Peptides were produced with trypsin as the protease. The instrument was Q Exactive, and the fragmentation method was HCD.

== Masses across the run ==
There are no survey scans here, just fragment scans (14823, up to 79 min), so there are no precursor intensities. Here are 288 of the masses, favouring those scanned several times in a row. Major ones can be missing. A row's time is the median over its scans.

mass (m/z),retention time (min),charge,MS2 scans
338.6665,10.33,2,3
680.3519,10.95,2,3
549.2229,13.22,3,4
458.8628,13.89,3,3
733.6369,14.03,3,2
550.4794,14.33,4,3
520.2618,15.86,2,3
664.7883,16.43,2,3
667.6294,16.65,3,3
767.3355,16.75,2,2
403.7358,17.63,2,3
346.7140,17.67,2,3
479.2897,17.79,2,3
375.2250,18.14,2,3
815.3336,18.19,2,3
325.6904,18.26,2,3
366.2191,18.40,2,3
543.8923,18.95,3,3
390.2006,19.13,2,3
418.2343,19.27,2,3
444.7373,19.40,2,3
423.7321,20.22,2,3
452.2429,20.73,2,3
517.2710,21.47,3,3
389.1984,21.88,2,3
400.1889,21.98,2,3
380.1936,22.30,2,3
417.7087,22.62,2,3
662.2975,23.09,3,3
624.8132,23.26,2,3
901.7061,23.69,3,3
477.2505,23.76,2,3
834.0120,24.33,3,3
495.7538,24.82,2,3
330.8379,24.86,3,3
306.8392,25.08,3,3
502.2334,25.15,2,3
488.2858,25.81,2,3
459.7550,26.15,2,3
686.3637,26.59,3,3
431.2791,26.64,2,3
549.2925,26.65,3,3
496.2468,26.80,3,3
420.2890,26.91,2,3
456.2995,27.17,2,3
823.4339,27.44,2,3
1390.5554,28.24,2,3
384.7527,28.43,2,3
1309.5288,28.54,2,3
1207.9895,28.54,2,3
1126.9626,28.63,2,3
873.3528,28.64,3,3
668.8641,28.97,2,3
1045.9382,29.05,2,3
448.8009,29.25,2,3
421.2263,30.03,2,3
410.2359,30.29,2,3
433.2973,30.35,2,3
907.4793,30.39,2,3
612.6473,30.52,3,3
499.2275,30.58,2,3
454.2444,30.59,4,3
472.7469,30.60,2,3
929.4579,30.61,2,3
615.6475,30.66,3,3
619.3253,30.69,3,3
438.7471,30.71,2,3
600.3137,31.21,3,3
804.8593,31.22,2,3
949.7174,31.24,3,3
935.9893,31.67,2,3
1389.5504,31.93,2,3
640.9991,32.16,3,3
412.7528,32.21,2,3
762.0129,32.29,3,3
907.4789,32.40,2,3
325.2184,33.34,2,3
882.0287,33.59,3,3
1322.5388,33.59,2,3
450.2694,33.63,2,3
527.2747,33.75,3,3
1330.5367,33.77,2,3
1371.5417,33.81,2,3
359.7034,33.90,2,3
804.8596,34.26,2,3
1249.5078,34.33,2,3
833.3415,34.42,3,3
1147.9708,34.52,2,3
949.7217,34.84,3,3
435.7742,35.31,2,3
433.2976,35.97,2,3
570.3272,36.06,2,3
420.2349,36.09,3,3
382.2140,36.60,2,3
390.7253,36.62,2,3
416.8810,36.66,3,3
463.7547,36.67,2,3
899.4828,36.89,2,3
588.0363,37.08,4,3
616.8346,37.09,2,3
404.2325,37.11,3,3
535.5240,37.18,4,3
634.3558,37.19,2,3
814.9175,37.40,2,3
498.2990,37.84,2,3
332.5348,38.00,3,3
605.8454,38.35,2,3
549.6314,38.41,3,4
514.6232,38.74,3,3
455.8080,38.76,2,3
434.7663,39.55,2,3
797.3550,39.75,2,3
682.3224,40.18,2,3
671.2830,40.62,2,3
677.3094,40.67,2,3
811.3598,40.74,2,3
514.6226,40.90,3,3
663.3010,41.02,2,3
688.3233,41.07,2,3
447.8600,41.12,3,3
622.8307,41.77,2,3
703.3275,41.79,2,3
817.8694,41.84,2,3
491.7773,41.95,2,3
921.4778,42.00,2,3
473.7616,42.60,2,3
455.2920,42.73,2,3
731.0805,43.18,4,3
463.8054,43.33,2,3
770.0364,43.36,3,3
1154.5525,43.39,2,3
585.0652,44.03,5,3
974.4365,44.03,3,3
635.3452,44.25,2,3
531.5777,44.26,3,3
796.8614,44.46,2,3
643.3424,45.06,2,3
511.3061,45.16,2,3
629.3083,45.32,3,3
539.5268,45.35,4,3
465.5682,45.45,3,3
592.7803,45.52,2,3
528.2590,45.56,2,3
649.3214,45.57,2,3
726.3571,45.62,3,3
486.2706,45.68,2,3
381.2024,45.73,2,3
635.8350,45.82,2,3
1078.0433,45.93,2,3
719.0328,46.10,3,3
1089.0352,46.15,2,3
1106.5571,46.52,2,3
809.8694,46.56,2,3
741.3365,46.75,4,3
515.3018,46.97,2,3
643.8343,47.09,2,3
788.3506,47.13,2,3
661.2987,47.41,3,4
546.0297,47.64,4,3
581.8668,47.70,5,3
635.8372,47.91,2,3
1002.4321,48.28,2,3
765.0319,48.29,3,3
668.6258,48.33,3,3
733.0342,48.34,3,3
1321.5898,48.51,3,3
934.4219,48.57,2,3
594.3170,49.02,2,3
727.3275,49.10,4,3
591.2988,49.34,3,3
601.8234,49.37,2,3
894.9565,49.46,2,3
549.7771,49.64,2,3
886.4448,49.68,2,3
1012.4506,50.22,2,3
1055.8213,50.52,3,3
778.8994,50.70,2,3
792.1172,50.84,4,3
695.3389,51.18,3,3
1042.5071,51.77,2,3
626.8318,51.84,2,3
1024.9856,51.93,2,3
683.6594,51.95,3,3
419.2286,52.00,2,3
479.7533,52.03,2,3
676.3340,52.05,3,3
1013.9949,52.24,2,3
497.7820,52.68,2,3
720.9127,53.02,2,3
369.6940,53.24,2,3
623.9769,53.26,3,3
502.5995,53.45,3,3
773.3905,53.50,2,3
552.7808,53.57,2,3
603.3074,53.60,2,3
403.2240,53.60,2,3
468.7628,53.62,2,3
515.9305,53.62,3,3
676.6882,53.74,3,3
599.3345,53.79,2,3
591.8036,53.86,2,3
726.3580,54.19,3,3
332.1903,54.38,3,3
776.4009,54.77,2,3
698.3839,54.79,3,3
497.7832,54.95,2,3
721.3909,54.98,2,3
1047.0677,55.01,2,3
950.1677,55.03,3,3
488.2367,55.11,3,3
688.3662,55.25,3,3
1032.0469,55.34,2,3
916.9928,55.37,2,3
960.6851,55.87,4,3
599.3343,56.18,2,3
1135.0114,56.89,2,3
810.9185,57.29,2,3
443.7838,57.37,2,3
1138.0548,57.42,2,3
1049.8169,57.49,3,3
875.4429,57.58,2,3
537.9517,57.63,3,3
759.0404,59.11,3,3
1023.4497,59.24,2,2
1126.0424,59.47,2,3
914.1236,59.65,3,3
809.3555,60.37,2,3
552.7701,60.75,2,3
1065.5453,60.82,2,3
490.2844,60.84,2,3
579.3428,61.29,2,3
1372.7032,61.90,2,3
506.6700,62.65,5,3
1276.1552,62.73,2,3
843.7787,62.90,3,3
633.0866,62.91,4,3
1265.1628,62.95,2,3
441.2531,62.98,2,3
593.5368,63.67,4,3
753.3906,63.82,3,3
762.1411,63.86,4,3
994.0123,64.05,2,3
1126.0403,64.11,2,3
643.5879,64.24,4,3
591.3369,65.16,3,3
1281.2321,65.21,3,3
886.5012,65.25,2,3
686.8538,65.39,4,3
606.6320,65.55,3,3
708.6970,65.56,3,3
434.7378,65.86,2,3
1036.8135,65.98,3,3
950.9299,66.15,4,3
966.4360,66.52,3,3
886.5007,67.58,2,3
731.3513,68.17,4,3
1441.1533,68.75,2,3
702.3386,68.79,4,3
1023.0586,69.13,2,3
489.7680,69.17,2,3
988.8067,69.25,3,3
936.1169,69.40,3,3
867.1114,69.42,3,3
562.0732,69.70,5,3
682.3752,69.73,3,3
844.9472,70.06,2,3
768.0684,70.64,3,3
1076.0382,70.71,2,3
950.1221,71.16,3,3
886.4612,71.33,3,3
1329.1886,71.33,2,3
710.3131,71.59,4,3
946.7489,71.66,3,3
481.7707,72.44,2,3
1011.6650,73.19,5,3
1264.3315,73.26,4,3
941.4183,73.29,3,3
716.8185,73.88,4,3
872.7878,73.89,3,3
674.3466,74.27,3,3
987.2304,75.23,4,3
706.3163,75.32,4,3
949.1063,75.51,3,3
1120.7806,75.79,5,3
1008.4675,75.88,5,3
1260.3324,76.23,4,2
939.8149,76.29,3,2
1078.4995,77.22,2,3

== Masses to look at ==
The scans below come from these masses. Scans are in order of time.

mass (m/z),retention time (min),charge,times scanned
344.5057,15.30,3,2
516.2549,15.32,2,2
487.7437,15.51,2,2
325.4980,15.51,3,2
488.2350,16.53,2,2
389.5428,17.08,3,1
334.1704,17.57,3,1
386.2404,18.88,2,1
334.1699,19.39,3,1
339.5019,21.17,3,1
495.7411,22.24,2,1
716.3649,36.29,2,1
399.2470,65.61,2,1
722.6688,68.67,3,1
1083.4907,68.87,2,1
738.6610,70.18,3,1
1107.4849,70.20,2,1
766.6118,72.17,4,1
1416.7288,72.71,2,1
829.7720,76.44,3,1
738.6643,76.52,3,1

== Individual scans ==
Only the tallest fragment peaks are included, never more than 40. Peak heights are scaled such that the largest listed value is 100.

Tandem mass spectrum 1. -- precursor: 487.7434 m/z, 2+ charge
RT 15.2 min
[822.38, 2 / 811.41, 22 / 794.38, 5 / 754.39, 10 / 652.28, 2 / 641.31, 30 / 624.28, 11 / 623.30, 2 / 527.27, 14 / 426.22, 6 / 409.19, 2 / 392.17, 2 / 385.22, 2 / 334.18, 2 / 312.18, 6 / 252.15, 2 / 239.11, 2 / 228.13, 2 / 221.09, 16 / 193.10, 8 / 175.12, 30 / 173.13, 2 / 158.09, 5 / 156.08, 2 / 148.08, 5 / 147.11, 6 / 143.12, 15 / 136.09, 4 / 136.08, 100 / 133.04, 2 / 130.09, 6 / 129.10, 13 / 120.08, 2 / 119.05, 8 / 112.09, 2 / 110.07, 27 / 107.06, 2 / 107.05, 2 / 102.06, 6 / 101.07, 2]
Marked peaks:
imm Y	136.08
y1	175.12
y5	641.31
imm H	110.07
y7	811.41
b2	221.09
y4	527.27
y5-17	624.28
y6	754.39
a2	193.10
y3	426.22
y2	312.18
y7-17	794.38
y1-17	158.09
y5-18	623.30
int LN	228.13
y3-17	409.19
b3	334.18
imm R-17	112.09
Proposed peptide: YGLNTNHR (very high, 99%)

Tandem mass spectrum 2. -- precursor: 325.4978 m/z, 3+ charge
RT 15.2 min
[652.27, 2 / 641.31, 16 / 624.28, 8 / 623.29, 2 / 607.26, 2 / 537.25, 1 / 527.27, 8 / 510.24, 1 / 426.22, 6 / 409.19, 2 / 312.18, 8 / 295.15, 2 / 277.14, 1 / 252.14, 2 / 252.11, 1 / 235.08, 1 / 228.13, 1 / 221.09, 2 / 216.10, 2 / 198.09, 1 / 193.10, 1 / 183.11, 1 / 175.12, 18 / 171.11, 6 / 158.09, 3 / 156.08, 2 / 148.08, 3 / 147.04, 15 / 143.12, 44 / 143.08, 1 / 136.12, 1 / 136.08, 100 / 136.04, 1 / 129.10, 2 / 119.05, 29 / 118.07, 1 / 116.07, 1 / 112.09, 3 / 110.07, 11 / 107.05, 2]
The same neutral mass as scan 1, at another charge and at about the same time. Recurring here: scan 1's b2, y1, y2, y3, y4 and y5.
Marked peaks:
imm Y	136.08
int GL-28	143.12
y1	175.12
y5	641.31
imm H	110.07
y2	312.18
y5-17	624.28
y4	527.27
int GL	171.11
y3	426.22
imm R-17	112.09
y1-17	158.09
y2-17	295.15
y3-17	409.19
int NT	216.10
b2	221.09
y4-17	510.24
int LN	228.13
int NT-18	198.09
int NH	252.11
a2	193.10
Proposed peptide: YGLNTNHR (very high, 99%)

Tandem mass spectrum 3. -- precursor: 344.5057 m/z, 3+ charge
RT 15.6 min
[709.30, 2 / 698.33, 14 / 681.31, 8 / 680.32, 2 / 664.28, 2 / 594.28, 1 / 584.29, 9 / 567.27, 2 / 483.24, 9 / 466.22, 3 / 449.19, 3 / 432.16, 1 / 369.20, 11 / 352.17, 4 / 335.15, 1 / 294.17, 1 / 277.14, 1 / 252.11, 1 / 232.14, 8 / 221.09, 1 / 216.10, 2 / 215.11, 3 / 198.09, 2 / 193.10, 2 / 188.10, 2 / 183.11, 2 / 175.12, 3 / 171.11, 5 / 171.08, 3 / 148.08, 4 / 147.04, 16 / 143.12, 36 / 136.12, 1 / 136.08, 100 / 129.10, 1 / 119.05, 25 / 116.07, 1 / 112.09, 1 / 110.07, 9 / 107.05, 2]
Compared with scan 1, this peptide measures about 57.02 Da heavier. Shared peaks include that scan's b2 and y1. Shifted by that mass: that scan's y2 to 369.20, y3 to 483.24, y4 to 584.29, y5 to 698.33.
Marked peaks:
imm Y	136.08
int GL-28	143.12
y5	698.33
y2	369.20
imm H	110.07
y4	584.29
y3	483.24
y5-17	681.31
int GL	171.11
y2-17	352.17
y3-17	466.22
y1	175.12
y4-17	567.27
a2	193.10
y5-18	680.32
int NT	216.10
int NT-28	188.10
int NT-18	198.09
b2	221.09
imm R-17	112.09
Proposed peptide: YGLNTNH[Carbamidomethyl]R (low, 55%); else none of these (low, 45%)

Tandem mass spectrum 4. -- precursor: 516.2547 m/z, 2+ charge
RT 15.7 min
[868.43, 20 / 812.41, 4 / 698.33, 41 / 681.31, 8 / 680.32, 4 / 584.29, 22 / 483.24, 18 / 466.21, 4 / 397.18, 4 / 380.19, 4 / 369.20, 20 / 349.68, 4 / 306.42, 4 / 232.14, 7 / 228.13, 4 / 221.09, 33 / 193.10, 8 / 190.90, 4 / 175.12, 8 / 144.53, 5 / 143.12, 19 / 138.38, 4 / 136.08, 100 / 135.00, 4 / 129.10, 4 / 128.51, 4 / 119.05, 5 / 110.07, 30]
Relative to scan 1, the neutral mass is about 57.02 Da heavier. The peaks in common include that scan's b2 and y1. Shifted by that mass: scan 1's y2 to 369.20, y3 to 483.24, y4 to 584.29, y5 to 698.33, y7 to 868.43.
Marked peaks:
imm Y	136.08
y5	698.33
b2	221.09
imm H	110.07
y4	584.29
y2	369.20
y7	868.43
y3	483.24
y1	175.12
a2	193.10
y5-17	681.31
y5-18	680.32
int LN	228.13
y3-17	466.21
Proposed peptide: YGLNTNH[Carbamidomethyl]R (moderate, 70%); else none of these (very low, 30%)

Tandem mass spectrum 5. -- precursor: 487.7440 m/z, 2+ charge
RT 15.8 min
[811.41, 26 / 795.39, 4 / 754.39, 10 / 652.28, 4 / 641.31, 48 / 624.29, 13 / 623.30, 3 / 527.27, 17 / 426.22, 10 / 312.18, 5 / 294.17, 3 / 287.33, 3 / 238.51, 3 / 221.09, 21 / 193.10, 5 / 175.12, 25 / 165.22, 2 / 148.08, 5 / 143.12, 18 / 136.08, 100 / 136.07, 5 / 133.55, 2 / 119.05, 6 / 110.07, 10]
Same precursor as scan 1. Shared peaks include that scan's b2, y1, y2, y3, y4, y5, y6 and y7.
Marked peaks:
imm Y	136.08
y5	641.31
y7	811.41
y1	175.12
b2	221.09
y4	527.27
y5-17	624.29
y6	754.39
imm H	110.07
y3	426.22
a2	193.10
y2	312.18
y5-18	623.30
Proposed peptide: YGLNTNHR (very high, 99%)

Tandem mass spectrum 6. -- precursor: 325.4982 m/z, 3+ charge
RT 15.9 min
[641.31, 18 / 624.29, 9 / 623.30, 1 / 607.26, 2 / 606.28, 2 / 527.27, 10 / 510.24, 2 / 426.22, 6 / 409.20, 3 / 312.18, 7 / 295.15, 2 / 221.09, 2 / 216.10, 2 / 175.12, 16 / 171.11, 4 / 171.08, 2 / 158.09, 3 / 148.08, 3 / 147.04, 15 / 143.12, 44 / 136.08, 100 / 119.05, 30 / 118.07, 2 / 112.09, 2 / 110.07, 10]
Same neutral mass as scan 1, in a different charge state. Recurring here: scan 1's b2, y1, y2, y3, y4 and y5.
Marked peaks:
imm Y	136.08
int GL-28	143.12
y5	641.31
y1	175.12
imm H	110.07
y4	527.27
y5-17	624.29
y2	312.18
y3	426.22
int GL	171.11
y3-17	409.20
y1-17	158.09
y2-17	295.15
b2	221.09
imm R-17	112.09
int NT	216.10
y4-17	510.24
y5-18	623.30
Proposed peptide: YGLNTNHR (very high, 99%)

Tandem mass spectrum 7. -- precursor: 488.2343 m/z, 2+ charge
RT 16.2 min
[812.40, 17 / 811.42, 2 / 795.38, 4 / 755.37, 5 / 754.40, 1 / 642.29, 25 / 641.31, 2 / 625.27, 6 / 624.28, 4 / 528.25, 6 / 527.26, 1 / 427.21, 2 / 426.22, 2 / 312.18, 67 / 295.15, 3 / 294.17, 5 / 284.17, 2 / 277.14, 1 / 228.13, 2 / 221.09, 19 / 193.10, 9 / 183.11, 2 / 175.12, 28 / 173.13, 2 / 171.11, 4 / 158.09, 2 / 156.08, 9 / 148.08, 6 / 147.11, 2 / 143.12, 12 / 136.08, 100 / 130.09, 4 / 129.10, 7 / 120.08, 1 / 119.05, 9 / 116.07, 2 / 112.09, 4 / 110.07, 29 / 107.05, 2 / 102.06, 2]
Against scan 5, this peptide measures about 0.98 Da heavier. The peaks in common include that scan's b2, y1 and y2. Shifted by that mass: that scan's y3 to 427.21, y4 to 528.25, y5 to 642.29, y6 to 755.37, y7 to 812.40.
Marked peaks:
imm Y	136.08
y2	312.18
imm H	110.07
y1	175.12
y5	642.29
b2	221.09
y7	812.40
int GL-28	143.12
a2	193.10
y4	528.25
y5-17	625.27
y6	755.37
y2-18	294.17
int GL	171.11
y5-18	624.28
y7-17	795.38
imm R-17	112.09
y2-17	295.15
y3	427.21
y1-17	158.09
int LN	228.13
Proposed peptide: YGLNTN[Deamidated]HR (very high, 99%)

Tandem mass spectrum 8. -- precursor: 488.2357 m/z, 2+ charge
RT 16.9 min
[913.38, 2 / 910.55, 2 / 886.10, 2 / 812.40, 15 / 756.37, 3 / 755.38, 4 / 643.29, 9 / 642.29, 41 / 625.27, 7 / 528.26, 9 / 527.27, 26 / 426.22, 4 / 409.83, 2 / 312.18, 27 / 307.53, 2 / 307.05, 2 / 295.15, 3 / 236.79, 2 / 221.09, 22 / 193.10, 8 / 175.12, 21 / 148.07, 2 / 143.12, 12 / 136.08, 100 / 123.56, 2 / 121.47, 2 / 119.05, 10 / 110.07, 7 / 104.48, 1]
Same precursor as scan 7. A modification may sit on another residue here, which would move the fragments between the two sites. Shared peaks include that scan's b2, y1, y2, y5, y6 and y7.
Marked peaks:
imm Y	136.08
y5	642.29
y2	312.18
y4	527.27
b2	221.09
y1	175.12
y7	812.40
a2	193.10
imm H	110.07
y5-17	625.27
y3	426.22
y6	755.38
y2-17	295.15
Proposed peptide: YGLN[Deamidated]TNHR (very high, 98%)

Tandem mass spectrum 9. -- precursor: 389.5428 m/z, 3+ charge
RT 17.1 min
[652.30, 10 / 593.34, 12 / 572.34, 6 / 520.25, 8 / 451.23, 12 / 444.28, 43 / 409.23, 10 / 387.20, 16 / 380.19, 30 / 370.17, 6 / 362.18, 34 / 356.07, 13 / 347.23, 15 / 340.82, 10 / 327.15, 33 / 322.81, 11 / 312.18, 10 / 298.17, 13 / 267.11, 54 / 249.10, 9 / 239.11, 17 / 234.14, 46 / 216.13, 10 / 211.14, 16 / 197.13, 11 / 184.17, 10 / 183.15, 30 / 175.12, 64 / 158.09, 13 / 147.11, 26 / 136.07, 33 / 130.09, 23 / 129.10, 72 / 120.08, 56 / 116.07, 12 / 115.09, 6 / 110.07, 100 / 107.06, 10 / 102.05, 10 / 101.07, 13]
Marked peaks:
imm H	110.07
y1-18	129.10
b2	267.11
y2	234.14
y4	444.28
b3-18	362.18
b3	380.19
int PL-28	183.15
y1	147.11
y1-17	130.09
a2	239.11
int PL	211.14
y3	347.23
int PLS	298.17
b4	451.23
y2-18	216.13
b7	652.30
imm E	102.05
b2-18	249.10
b5-18	520.25
y6	572.34
Proposed peptide: HEIASGGAPLSK (very high, 99%)

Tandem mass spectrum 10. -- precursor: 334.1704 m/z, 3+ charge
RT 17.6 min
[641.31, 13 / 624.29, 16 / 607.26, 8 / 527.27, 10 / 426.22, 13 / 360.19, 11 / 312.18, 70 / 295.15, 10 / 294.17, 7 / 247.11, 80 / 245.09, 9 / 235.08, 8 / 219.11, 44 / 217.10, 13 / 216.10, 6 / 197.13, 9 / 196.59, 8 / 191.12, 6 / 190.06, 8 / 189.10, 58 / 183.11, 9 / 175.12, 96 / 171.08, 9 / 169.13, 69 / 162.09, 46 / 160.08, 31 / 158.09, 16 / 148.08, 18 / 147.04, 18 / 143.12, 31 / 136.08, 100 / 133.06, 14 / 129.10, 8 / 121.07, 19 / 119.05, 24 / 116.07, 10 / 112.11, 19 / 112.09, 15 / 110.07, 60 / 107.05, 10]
Against scan 5, the neutral mass is about 26.02 Da heavier. The peaks in common include scan 5's y1, y2, y3, y4 and y5. Shifted by that mass: scan 5's b2 to 247.11.
Marked peaks:
imm Y	136.08
y1	175.12
b2	247.11
y2	312.18
imm H	110.07
a1	162.09
a2	219.11
y5-17	624.29
y1-17	158.09
imm R-17	112.09
y5	641.31
y3	426.22
b3	360.19
y4	527.27
y2-17	295.15
y2-18	294.17
int NT	216.10
Proposed peptide: [Delta:H(2)C(2)]-YGLNTNHR (high, 85%); else none of these (very low, 15%)

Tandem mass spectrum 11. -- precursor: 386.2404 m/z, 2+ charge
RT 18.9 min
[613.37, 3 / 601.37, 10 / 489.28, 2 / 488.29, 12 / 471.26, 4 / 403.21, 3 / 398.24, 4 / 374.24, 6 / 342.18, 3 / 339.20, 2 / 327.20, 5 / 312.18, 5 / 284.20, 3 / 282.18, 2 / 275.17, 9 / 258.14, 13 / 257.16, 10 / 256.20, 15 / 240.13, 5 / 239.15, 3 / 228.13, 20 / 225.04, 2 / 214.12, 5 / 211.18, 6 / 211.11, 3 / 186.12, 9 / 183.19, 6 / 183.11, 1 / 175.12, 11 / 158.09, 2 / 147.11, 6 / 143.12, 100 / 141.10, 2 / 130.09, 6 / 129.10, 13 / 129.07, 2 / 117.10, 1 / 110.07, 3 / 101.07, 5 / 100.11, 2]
Marked peaks:
a2	143.12
int LN	228.13
a3	256.20
y2-17	258.14
y1-18	129.10
y4	488.29
y5	601.37
y2-18	257.16
y2	275.17
int NV-28	186.12
y1	147.11
y1-17	130.09
y3	374.24
imm Q	101.07
int LNV	327.20
int NV	214.12
y4-17	471.26
b4	398.24
b3	284.20
int NVQ	342.18
Proposed peptide: LGLNVQK (very high, 99%)

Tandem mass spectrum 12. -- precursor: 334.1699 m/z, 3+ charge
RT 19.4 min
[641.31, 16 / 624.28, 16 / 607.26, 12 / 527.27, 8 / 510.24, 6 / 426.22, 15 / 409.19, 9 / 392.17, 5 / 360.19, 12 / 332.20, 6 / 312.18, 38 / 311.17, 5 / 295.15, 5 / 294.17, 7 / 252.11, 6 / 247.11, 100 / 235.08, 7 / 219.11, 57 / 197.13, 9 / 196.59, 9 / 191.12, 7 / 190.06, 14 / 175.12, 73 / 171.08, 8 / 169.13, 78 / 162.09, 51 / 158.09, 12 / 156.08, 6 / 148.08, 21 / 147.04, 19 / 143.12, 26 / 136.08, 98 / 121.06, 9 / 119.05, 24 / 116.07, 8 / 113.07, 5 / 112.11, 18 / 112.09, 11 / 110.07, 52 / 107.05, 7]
The same precursor as scan 10, but 2 min later. Recurring here: that scan's b2, b3, y1, y2, y3, y4 and y5.
Marked peaks:
b2	247.11
imm Y	136.08
y1	175.12
a2	219.11
imm H	110.07
a1	162.09
y2	312.18
y5-17	624.28
y5	641.31
y3	426.22
b3	360.19
y1-17	158.09
imm R-17	112.09
y3-17	409.19
y4	527.27
y2-18	294.17
int NH	252.11
y4-17	510.24
a3	332.20
y2-17	295.15
Proposed peptide: [Delta:H(2)C(2)]-YGLNTNHR (high, 85%); else none of these (very low, 15%)

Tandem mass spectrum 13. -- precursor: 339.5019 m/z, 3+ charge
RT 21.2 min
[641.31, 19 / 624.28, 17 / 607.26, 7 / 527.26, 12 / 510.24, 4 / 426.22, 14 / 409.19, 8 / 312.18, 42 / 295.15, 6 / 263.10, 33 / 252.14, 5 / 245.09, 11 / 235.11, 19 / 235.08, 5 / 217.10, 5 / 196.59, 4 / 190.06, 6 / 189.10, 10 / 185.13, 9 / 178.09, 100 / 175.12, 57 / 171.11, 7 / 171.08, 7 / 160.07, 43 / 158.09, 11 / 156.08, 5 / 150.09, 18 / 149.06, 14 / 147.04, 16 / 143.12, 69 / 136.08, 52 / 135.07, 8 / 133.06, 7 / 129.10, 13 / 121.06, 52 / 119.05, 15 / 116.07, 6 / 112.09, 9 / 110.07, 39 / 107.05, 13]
Compared with scan 5, this peptide measures about 42.01 Da heavier. Recurring here: scan 5's y1, y2, y3, y4 and y5. Moved by the same mass: scan 5's b2 to 263.10.
Marked peaks:
a1	178.09
int GL-28	143.12
y1	175.12
imm Y	136.08
y2	312.18
imm H	110.07
b2	263.10
a2	235.11
y5	641.31
y5-17	624.28
y3	426.22
y4	527.26
b2-18	245.09
y1-17	158.09
imm R-17	112.09
y3-17	409.19
int GL	171.11
y2-17	295.15
y4-17	510.24
Proposed peptide: [Acetyl]-YGLNTNHR (high, 85%); else none of these (very low, 15%)

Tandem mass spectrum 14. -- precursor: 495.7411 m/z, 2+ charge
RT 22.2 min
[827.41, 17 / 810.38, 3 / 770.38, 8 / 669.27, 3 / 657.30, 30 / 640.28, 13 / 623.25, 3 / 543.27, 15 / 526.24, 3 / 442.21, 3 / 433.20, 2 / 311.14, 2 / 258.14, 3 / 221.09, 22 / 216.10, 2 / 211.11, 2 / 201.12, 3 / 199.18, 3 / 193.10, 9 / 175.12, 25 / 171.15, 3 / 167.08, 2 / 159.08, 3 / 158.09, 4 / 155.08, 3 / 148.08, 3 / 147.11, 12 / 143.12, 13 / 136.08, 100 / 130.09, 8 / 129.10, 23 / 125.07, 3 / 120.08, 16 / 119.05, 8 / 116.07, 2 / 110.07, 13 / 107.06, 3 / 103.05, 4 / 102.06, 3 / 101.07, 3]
Against scan 5, the neutral mass is about 15.99 Da heavier. Shared peaks include scan 5's b2 and y1. Moved by the same mass: scan 5's y3 to 442.21, y4 to 543.27, y5 to 657.30, y6 to 770.38, y7 to 827.41.
Marked peaks:
imm Y	136.08
y5	657.30
y1	175.12
b2	221.09
y7	827.41
y4	543.27
y5-17	640.28
imm H	110.07
a2	193.10
y6	770.38
y1-17	158.09
y7-17	810.38
y4-17	526.24
y3	442.21
y2-17	311.14
int NT	216.10
Proposed peptide: YGLNTNH[Oxidation]R (moderate, 75%); else none of these (very low, 25%)

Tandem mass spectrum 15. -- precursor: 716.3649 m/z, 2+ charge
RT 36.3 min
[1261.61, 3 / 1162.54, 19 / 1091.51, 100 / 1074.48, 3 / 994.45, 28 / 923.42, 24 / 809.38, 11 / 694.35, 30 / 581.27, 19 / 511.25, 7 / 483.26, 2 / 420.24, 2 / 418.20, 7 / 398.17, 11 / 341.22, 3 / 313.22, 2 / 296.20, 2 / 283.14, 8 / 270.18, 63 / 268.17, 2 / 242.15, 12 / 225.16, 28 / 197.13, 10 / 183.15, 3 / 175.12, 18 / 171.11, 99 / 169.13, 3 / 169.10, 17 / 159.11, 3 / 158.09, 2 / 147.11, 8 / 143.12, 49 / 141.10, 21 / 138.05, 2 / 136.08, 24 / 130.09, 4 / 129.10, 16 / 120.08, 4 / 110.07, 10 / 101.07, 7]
Marked peaks:
y9	1091.51
b2	171.11
b3	270.18
a2	143.12
y5	694.35
y8	994.45
imm Y	136.08
y7	923.42
int AP-28	141.10
y10	1162.54
y4	581.27
y1	175.12
int AP	169.10
int AVA	242.15
y6	809.38
int PAND	398.17
int PAN	283.14
y3	418.20
int PANDI	511.25
b4	341.22
y11	1261.61
y9-17	1074.48
int VAP	268.17
a4	313.22
y1-17	158.09
Proposed peptide: VAVAPANDIYNER (very high, 99%)

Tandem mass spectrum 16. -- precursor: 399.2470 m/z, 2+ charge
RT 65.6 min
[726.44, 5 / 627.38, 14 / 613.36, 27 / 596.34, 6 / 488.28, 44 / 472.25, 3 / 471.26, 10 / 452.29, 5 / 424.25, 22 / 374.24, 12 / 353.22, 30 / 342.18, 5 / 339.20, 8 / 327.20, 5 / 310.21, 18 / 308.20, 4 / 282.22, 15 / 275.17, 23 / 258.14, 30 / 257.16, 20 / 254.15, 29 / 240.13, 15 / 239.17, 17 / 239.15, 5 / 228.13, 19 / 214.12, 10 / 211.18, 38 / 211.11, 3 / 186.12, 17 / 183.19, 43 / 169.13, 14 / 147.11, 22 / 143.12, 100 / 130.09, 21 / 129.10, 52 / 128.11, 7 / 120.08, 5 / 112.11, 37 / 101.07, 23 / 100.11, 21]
Against scan 11, this peptide measures about 26.01 Da heavier. The peaks in common include that scan's y1, y2, y3 and y4. Moved by the same mass: scan 11's b3 to 310.21, b4 to 424.25.
Marked peaks:
y1-18	129.10
y4	488.28
a1	112.11
y2-17	258.14
y2	275.17
imm Q	101.07
b4	424.25
y1	147.11
y1-17	130.09
y2-18	257.16
b3	310.21
a3	282.22
a2	169.13
y3	374.24
y4-17	471.26
int NVQ	342.18
int LNV	327.20
Proposed peptide: [Delta:H(2)C(2)]-LGLNVQK (high, 90%)

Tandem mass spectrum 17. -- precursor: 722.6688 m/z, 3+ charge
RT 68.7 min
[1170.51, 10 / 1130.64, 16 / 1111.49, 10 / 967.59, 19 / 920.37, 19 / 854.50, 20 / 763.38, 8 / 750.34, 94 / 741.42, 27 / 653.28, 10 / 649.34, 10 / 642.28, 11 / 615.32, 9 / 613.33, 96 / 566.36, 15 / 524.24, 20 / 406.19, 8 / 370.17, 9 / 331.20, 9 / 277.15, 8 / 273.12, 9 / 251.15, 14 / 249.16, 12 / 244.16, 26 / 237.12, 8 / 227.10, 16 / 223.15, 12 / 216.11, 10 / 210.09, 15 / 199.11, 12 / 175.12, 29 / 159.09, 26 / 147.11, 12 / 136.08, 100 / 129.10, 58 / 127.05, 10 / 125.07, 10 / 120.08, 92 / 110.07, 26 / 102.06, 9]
Marked peaks:
imm Y	136.08
y6	750.34
imm F	120.08
y1	175.12
imm H	110.07
y4	524.24
int PE	227.10
b2	251.15
int PE-28	199.11
a2	223.15
int PPGFNE	642.28
y5	653.28
y9	1111.49
b6	649.34
b10	1170.51
imm E	102.06
y2-17	273.12
b7	763.38
Proposed peptide: HLPPGFNEYDFVPESFDR (very high, 99%)

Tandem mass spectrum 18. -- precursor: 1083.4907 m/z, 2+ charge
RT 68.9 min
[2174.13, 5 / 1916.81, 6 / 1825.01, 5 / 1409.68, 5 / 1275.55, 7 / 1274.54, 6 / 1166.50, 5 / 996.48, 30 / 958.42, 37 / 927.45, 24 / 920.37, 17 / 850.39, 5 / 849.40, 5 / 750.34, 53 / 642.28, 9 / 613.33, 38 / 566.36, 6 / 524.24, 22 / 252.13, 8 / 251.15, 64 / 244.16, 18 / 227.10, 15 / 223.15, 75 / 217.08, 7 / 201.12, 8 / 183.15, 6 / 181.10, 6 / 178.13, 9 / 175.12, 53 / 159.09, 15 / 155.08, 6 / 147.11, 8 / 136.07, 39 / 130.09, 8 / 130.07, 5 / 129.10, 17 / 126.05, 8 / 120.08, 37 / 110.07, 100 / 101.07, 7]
Same neutral mass as scan 17, at another charge and at about the same time. The peaks in common include scan 17's b2, y1, y4 and y6.
Marked peaks:
imm H	110.07
a2	223.15
b2	251.15
y6	750.34
y1	175.12
imm Y	136.07
y16^2+	958.42
imm F	120.08
y8	996.48
y4	524.24
int PE	227.10
int PPG	252.13
y10 M+1	1275.55
int ES	217.08
int PG	155.08
y10	1274.54
y7 M+1	850.39
y7	849.40
Proposed peptide: HLPPGFNEYDFVPESFDR (high, 90%)

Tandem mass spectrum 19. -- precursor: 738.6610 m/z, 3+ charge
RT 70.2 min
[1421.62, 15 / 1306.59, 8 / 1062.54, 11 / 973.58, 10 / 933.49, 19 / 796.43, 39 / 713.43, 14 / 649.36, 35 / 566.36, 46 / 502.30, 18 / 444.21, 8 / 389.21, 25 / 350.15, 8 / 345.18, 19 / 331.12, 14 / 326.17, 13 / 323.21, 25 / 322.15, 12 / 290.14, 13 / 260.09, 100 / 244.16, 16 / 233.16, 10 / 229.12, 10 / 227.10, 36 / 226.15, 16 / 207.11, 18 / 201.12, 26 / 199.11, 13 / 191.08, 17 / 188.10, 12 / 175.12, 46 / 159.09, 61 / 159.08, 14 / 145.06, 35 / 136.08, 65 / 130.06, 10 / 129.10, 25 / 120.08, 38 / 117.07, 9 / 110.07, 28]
Marked peaks:
b3	260.09
imm Y	136.08
imm W	159.09
y1	175.12
y6	796.43
imm F	120.08
y5	649.36
b2	145.06
imm H	110.07
int DI-28	201.12
y3	389.21
y7	933.49
y4	502.30
y11	1421.62
y2	290.14
int YW-28	322.15
y8	1062.54
int DI	229.12
a2	117.07
y10	1306.59
b5	444.21
int YW	350.15
Proposed peptide: SGDIAYWDEDEHFFIVDR (low, 50%); else SGDLAYWDEDEHFFIVDR (low, 50%)
Leucine and isoleucine cannot be told apart here.

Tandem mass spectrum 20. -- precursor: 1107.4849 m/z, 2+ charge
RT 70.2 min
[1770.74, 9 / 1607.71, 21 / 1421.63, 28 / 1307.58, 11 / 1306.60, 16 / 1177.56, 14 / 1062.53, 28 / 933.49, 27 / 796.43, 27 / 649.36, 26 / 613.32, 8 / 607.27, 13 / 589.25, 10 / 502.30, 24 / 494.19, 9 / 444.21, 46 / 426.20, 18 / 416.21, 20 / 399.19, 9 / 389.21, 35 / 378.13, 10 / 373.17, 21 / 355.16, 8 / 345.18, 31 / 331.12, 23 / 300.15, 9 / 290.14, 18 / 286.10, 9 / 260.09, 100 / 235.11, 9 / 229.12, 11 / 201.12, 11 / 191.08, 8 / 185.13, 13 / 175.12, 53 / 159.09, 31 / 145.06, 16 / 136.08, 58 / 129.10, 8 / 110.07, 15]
Marked peaks:
b3	260.09
imm Y	136.08
y1	175.12
b5	444.21
y3	389.21
a4	345.18
imm W	159.09
y11	1421.63
y8	1062.53
y7	933.49
y6	796.43
y5	649.36
y4	502.30
b4	373.17
y12	1607.71
a5	416.21
y2	290.14
b5-18	426.20
y10	1306.60
b2	145.06
imm H	110.07
y9	1177.56
b6	607.27
int IA	185.13
int DI-28	201.12
int DI	229.12
b6-18	589.25
int AY	235.11
int DIA	300.15
b4-18	355.16
Proposed peptide: SGDIAYWDEDEHFFIVDR (low, 50%); else SGDLAYWDEDEHFFIVDR (low, 50%)
Leucine and isoleucine cannot be told apart here.

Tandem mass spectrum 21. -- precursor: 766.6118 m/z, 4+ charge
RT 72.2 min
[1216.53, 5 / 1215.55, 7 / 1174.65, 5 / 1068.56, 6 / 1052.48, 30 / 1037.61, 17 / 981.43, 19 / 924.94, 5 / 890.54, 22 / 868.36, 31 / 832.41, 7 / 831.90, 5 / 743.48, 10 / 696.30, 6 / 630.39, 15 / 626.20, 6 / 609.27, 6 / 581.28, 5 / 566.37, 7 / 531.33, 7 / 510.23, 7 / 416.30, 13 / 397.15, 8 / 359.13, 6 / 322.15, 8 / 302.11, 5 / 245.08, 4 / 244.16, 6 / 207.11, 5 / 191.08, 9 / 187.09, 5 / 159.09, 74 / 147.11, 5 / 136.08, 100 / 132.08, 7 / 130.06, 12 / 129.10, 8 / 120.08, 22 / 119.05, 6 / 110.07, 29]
Marked peaks:
imm Y	136.08
imm W	159.09
b8	868.36
b10	1052.48
imm H	110.07
imm F	120.08
y7	890.54
b9	981.43
y8	1037.61
y5	630.39
y3	416.30
y6	743.48
int HSGD	397.15
y1-18	129.10
y13^2+ M+1	832.41
b11	1215.55
y4	531.33
b5	609.27
b3	359.13
b6	696.30
y1	147.11
y14^2+	924.94
y9	1174.65
int WD	302.11
y13^2+	831.90
int DE	245.08
Proposed peptide: DGWLHSGDIAYWDEDEHFFIVDRLK (low, 50%); else DGWLHSGDLAYWDEDEHFFIVDRLK (low, 50%)
Leucine and isoleucine cannot be told apart here.

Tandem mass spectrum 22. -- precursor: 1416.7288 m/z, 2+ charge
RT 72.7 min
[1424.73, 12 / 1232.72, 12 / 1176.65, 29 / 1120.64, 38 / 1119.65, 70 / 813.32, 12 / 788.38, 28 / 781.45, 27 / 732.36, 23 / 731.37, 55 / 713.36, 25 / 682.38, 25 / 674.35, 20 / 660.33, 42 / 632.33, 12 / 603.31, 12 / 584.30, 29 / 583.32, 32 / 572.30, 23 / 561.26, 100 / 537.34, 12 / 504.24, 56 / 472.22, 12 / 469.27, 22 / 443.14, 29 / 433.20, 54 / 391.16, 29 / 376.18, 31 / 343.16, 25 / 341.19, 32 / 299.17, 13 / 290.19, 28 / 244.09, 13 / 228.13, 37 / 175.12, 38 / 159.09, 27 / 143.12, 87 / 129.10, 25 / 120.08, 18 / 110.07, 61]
Marked peaks: none made
Proposed peptide: no reliable match

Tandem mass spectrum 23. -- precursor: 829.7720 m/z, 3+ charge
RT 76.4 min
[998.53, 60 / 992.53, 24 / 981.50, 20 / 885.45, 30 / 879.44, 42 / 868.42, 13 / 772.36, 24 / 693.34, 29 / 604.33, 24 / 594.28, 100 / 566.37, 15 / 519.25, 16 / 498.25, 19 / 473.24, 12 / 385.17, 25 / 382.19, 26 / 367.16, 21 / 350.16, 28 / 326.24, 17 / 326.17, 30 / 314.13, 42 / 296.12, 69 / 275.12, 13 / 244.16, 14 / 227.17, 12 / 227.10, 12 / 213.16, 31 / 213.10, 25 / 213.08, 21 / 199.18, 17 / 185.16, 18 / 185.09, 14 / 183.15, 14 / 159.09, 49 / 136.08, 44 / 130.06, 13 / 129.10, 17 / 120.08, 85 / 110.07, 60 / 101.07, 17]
Marked peaks:
y5	594.28
imm F	120.08
int PDT-18	296.12
b9	998.53
imm H	110.07
int PDT	314.13
y8	879.44
b3	326.17
b8	885.45
y6	693.34
y3	350.16
int PFH	382.19
y2	213.10
int PDTA	385.17
y9	992.53
b7	772.36
b2	213.08
b9-17	981.50
int PDTAI	498.25
int II-28	199.18
imm Q	101.07
int PFHH	519.25
a2	185.09
int HH	275.12
b8-17	868.42
int II	227.17
b4	473.24
Proposed peptide: DPIFGNQIIPDTAILSVVPFHHG (very high, 99%)

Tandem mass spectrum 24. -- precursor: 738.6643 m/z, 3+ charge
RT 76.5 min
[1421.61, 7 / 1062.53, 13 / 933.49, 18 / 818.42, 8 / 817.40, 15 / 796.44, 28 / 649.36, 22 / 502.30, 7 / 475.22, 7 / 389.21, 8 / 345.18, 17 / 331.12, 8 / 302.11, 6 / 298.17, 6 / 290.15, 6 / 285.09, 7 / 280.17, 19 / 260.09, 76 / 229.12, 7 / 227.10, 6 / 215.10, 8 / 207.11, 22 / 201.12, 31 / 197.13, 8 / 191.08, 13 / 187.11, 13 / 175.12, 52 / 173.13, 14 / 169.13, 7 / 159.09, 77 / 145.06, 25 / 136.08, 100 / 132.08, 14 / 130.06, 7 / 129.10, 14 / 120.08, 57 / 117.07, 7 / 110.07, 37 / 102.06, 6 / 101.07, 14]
Marked peaks:
imm Y	136.08
imm W	159.09
b3	260.09
imm F	120.08
y1	175.12
imm H	110.07
int DI-28	201.12
y6	796.44
b2	145.06
y5	649.36
y7	933.49
y8	1062.53
int VD-28	187.11
y3	389.21
int VD	215.10
int DI	229.12
a2	117.07
y4	502.30
int WD	302.11
imm E	102.06
y2	290.15
Proposed peptide: SGDIAYWDEDEHFFIVDR (low, 50%); else SGDLAYWDEDEHFFIVDR (low, 50%)
Leucine and isoleucine cannot be told apart here.

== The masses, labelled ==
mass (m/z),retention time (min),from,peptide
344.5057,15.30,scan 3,YGLNTNH[Carbamidomethyl]R (uncertain)
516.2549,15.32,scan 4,YGLNTNH[Carbamidomethyl]R (uncertain)
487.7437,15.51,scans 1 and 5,YGLNTNHR
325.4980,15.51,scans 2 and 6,YGLNTNHR
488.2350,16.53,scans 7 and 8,YGLNTN[Deamidated]HR
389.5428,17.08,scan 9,HEIASGGAPLSK
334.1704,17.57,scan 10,[Delta:H(2)C(2)]-YGLNTNHR
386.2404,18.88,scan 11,LGLNVQK
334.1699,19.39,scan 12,[Delta:H(2)C(2)]-YGLNTNHR
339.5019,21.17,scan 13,[Acetyl]-YGLNTNHR
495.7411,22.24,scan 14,YGLNTNH[Oxidation]R (uncertain)
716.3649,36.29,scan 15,VAVAPANDIYNER
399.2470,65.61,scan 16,[Delta:H(2)C(2)]-LGLNVQK
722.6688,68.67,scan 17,HLPPGFNEYDFVPESFDR
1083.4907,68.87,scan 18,HLPPGFNEYDFVPESFDR
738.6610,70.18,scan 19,SGDIAYWDEDEHFFIVDR (I or L uncertain)
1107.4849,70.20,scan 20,SGDIAYWDEDEHFFIVDR (I or L uncertain)
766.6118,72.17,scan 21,DGWLHSGDIAYWDEDEHFFIVDRLK (I or L uncertain)
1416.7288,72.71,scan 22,unassigned
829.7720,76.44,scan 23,DPIFGNQIIPDTAILSVVPFHHG
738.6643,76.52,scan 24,SGDIAYWDEDEHFFIVDR (I or L uncertain)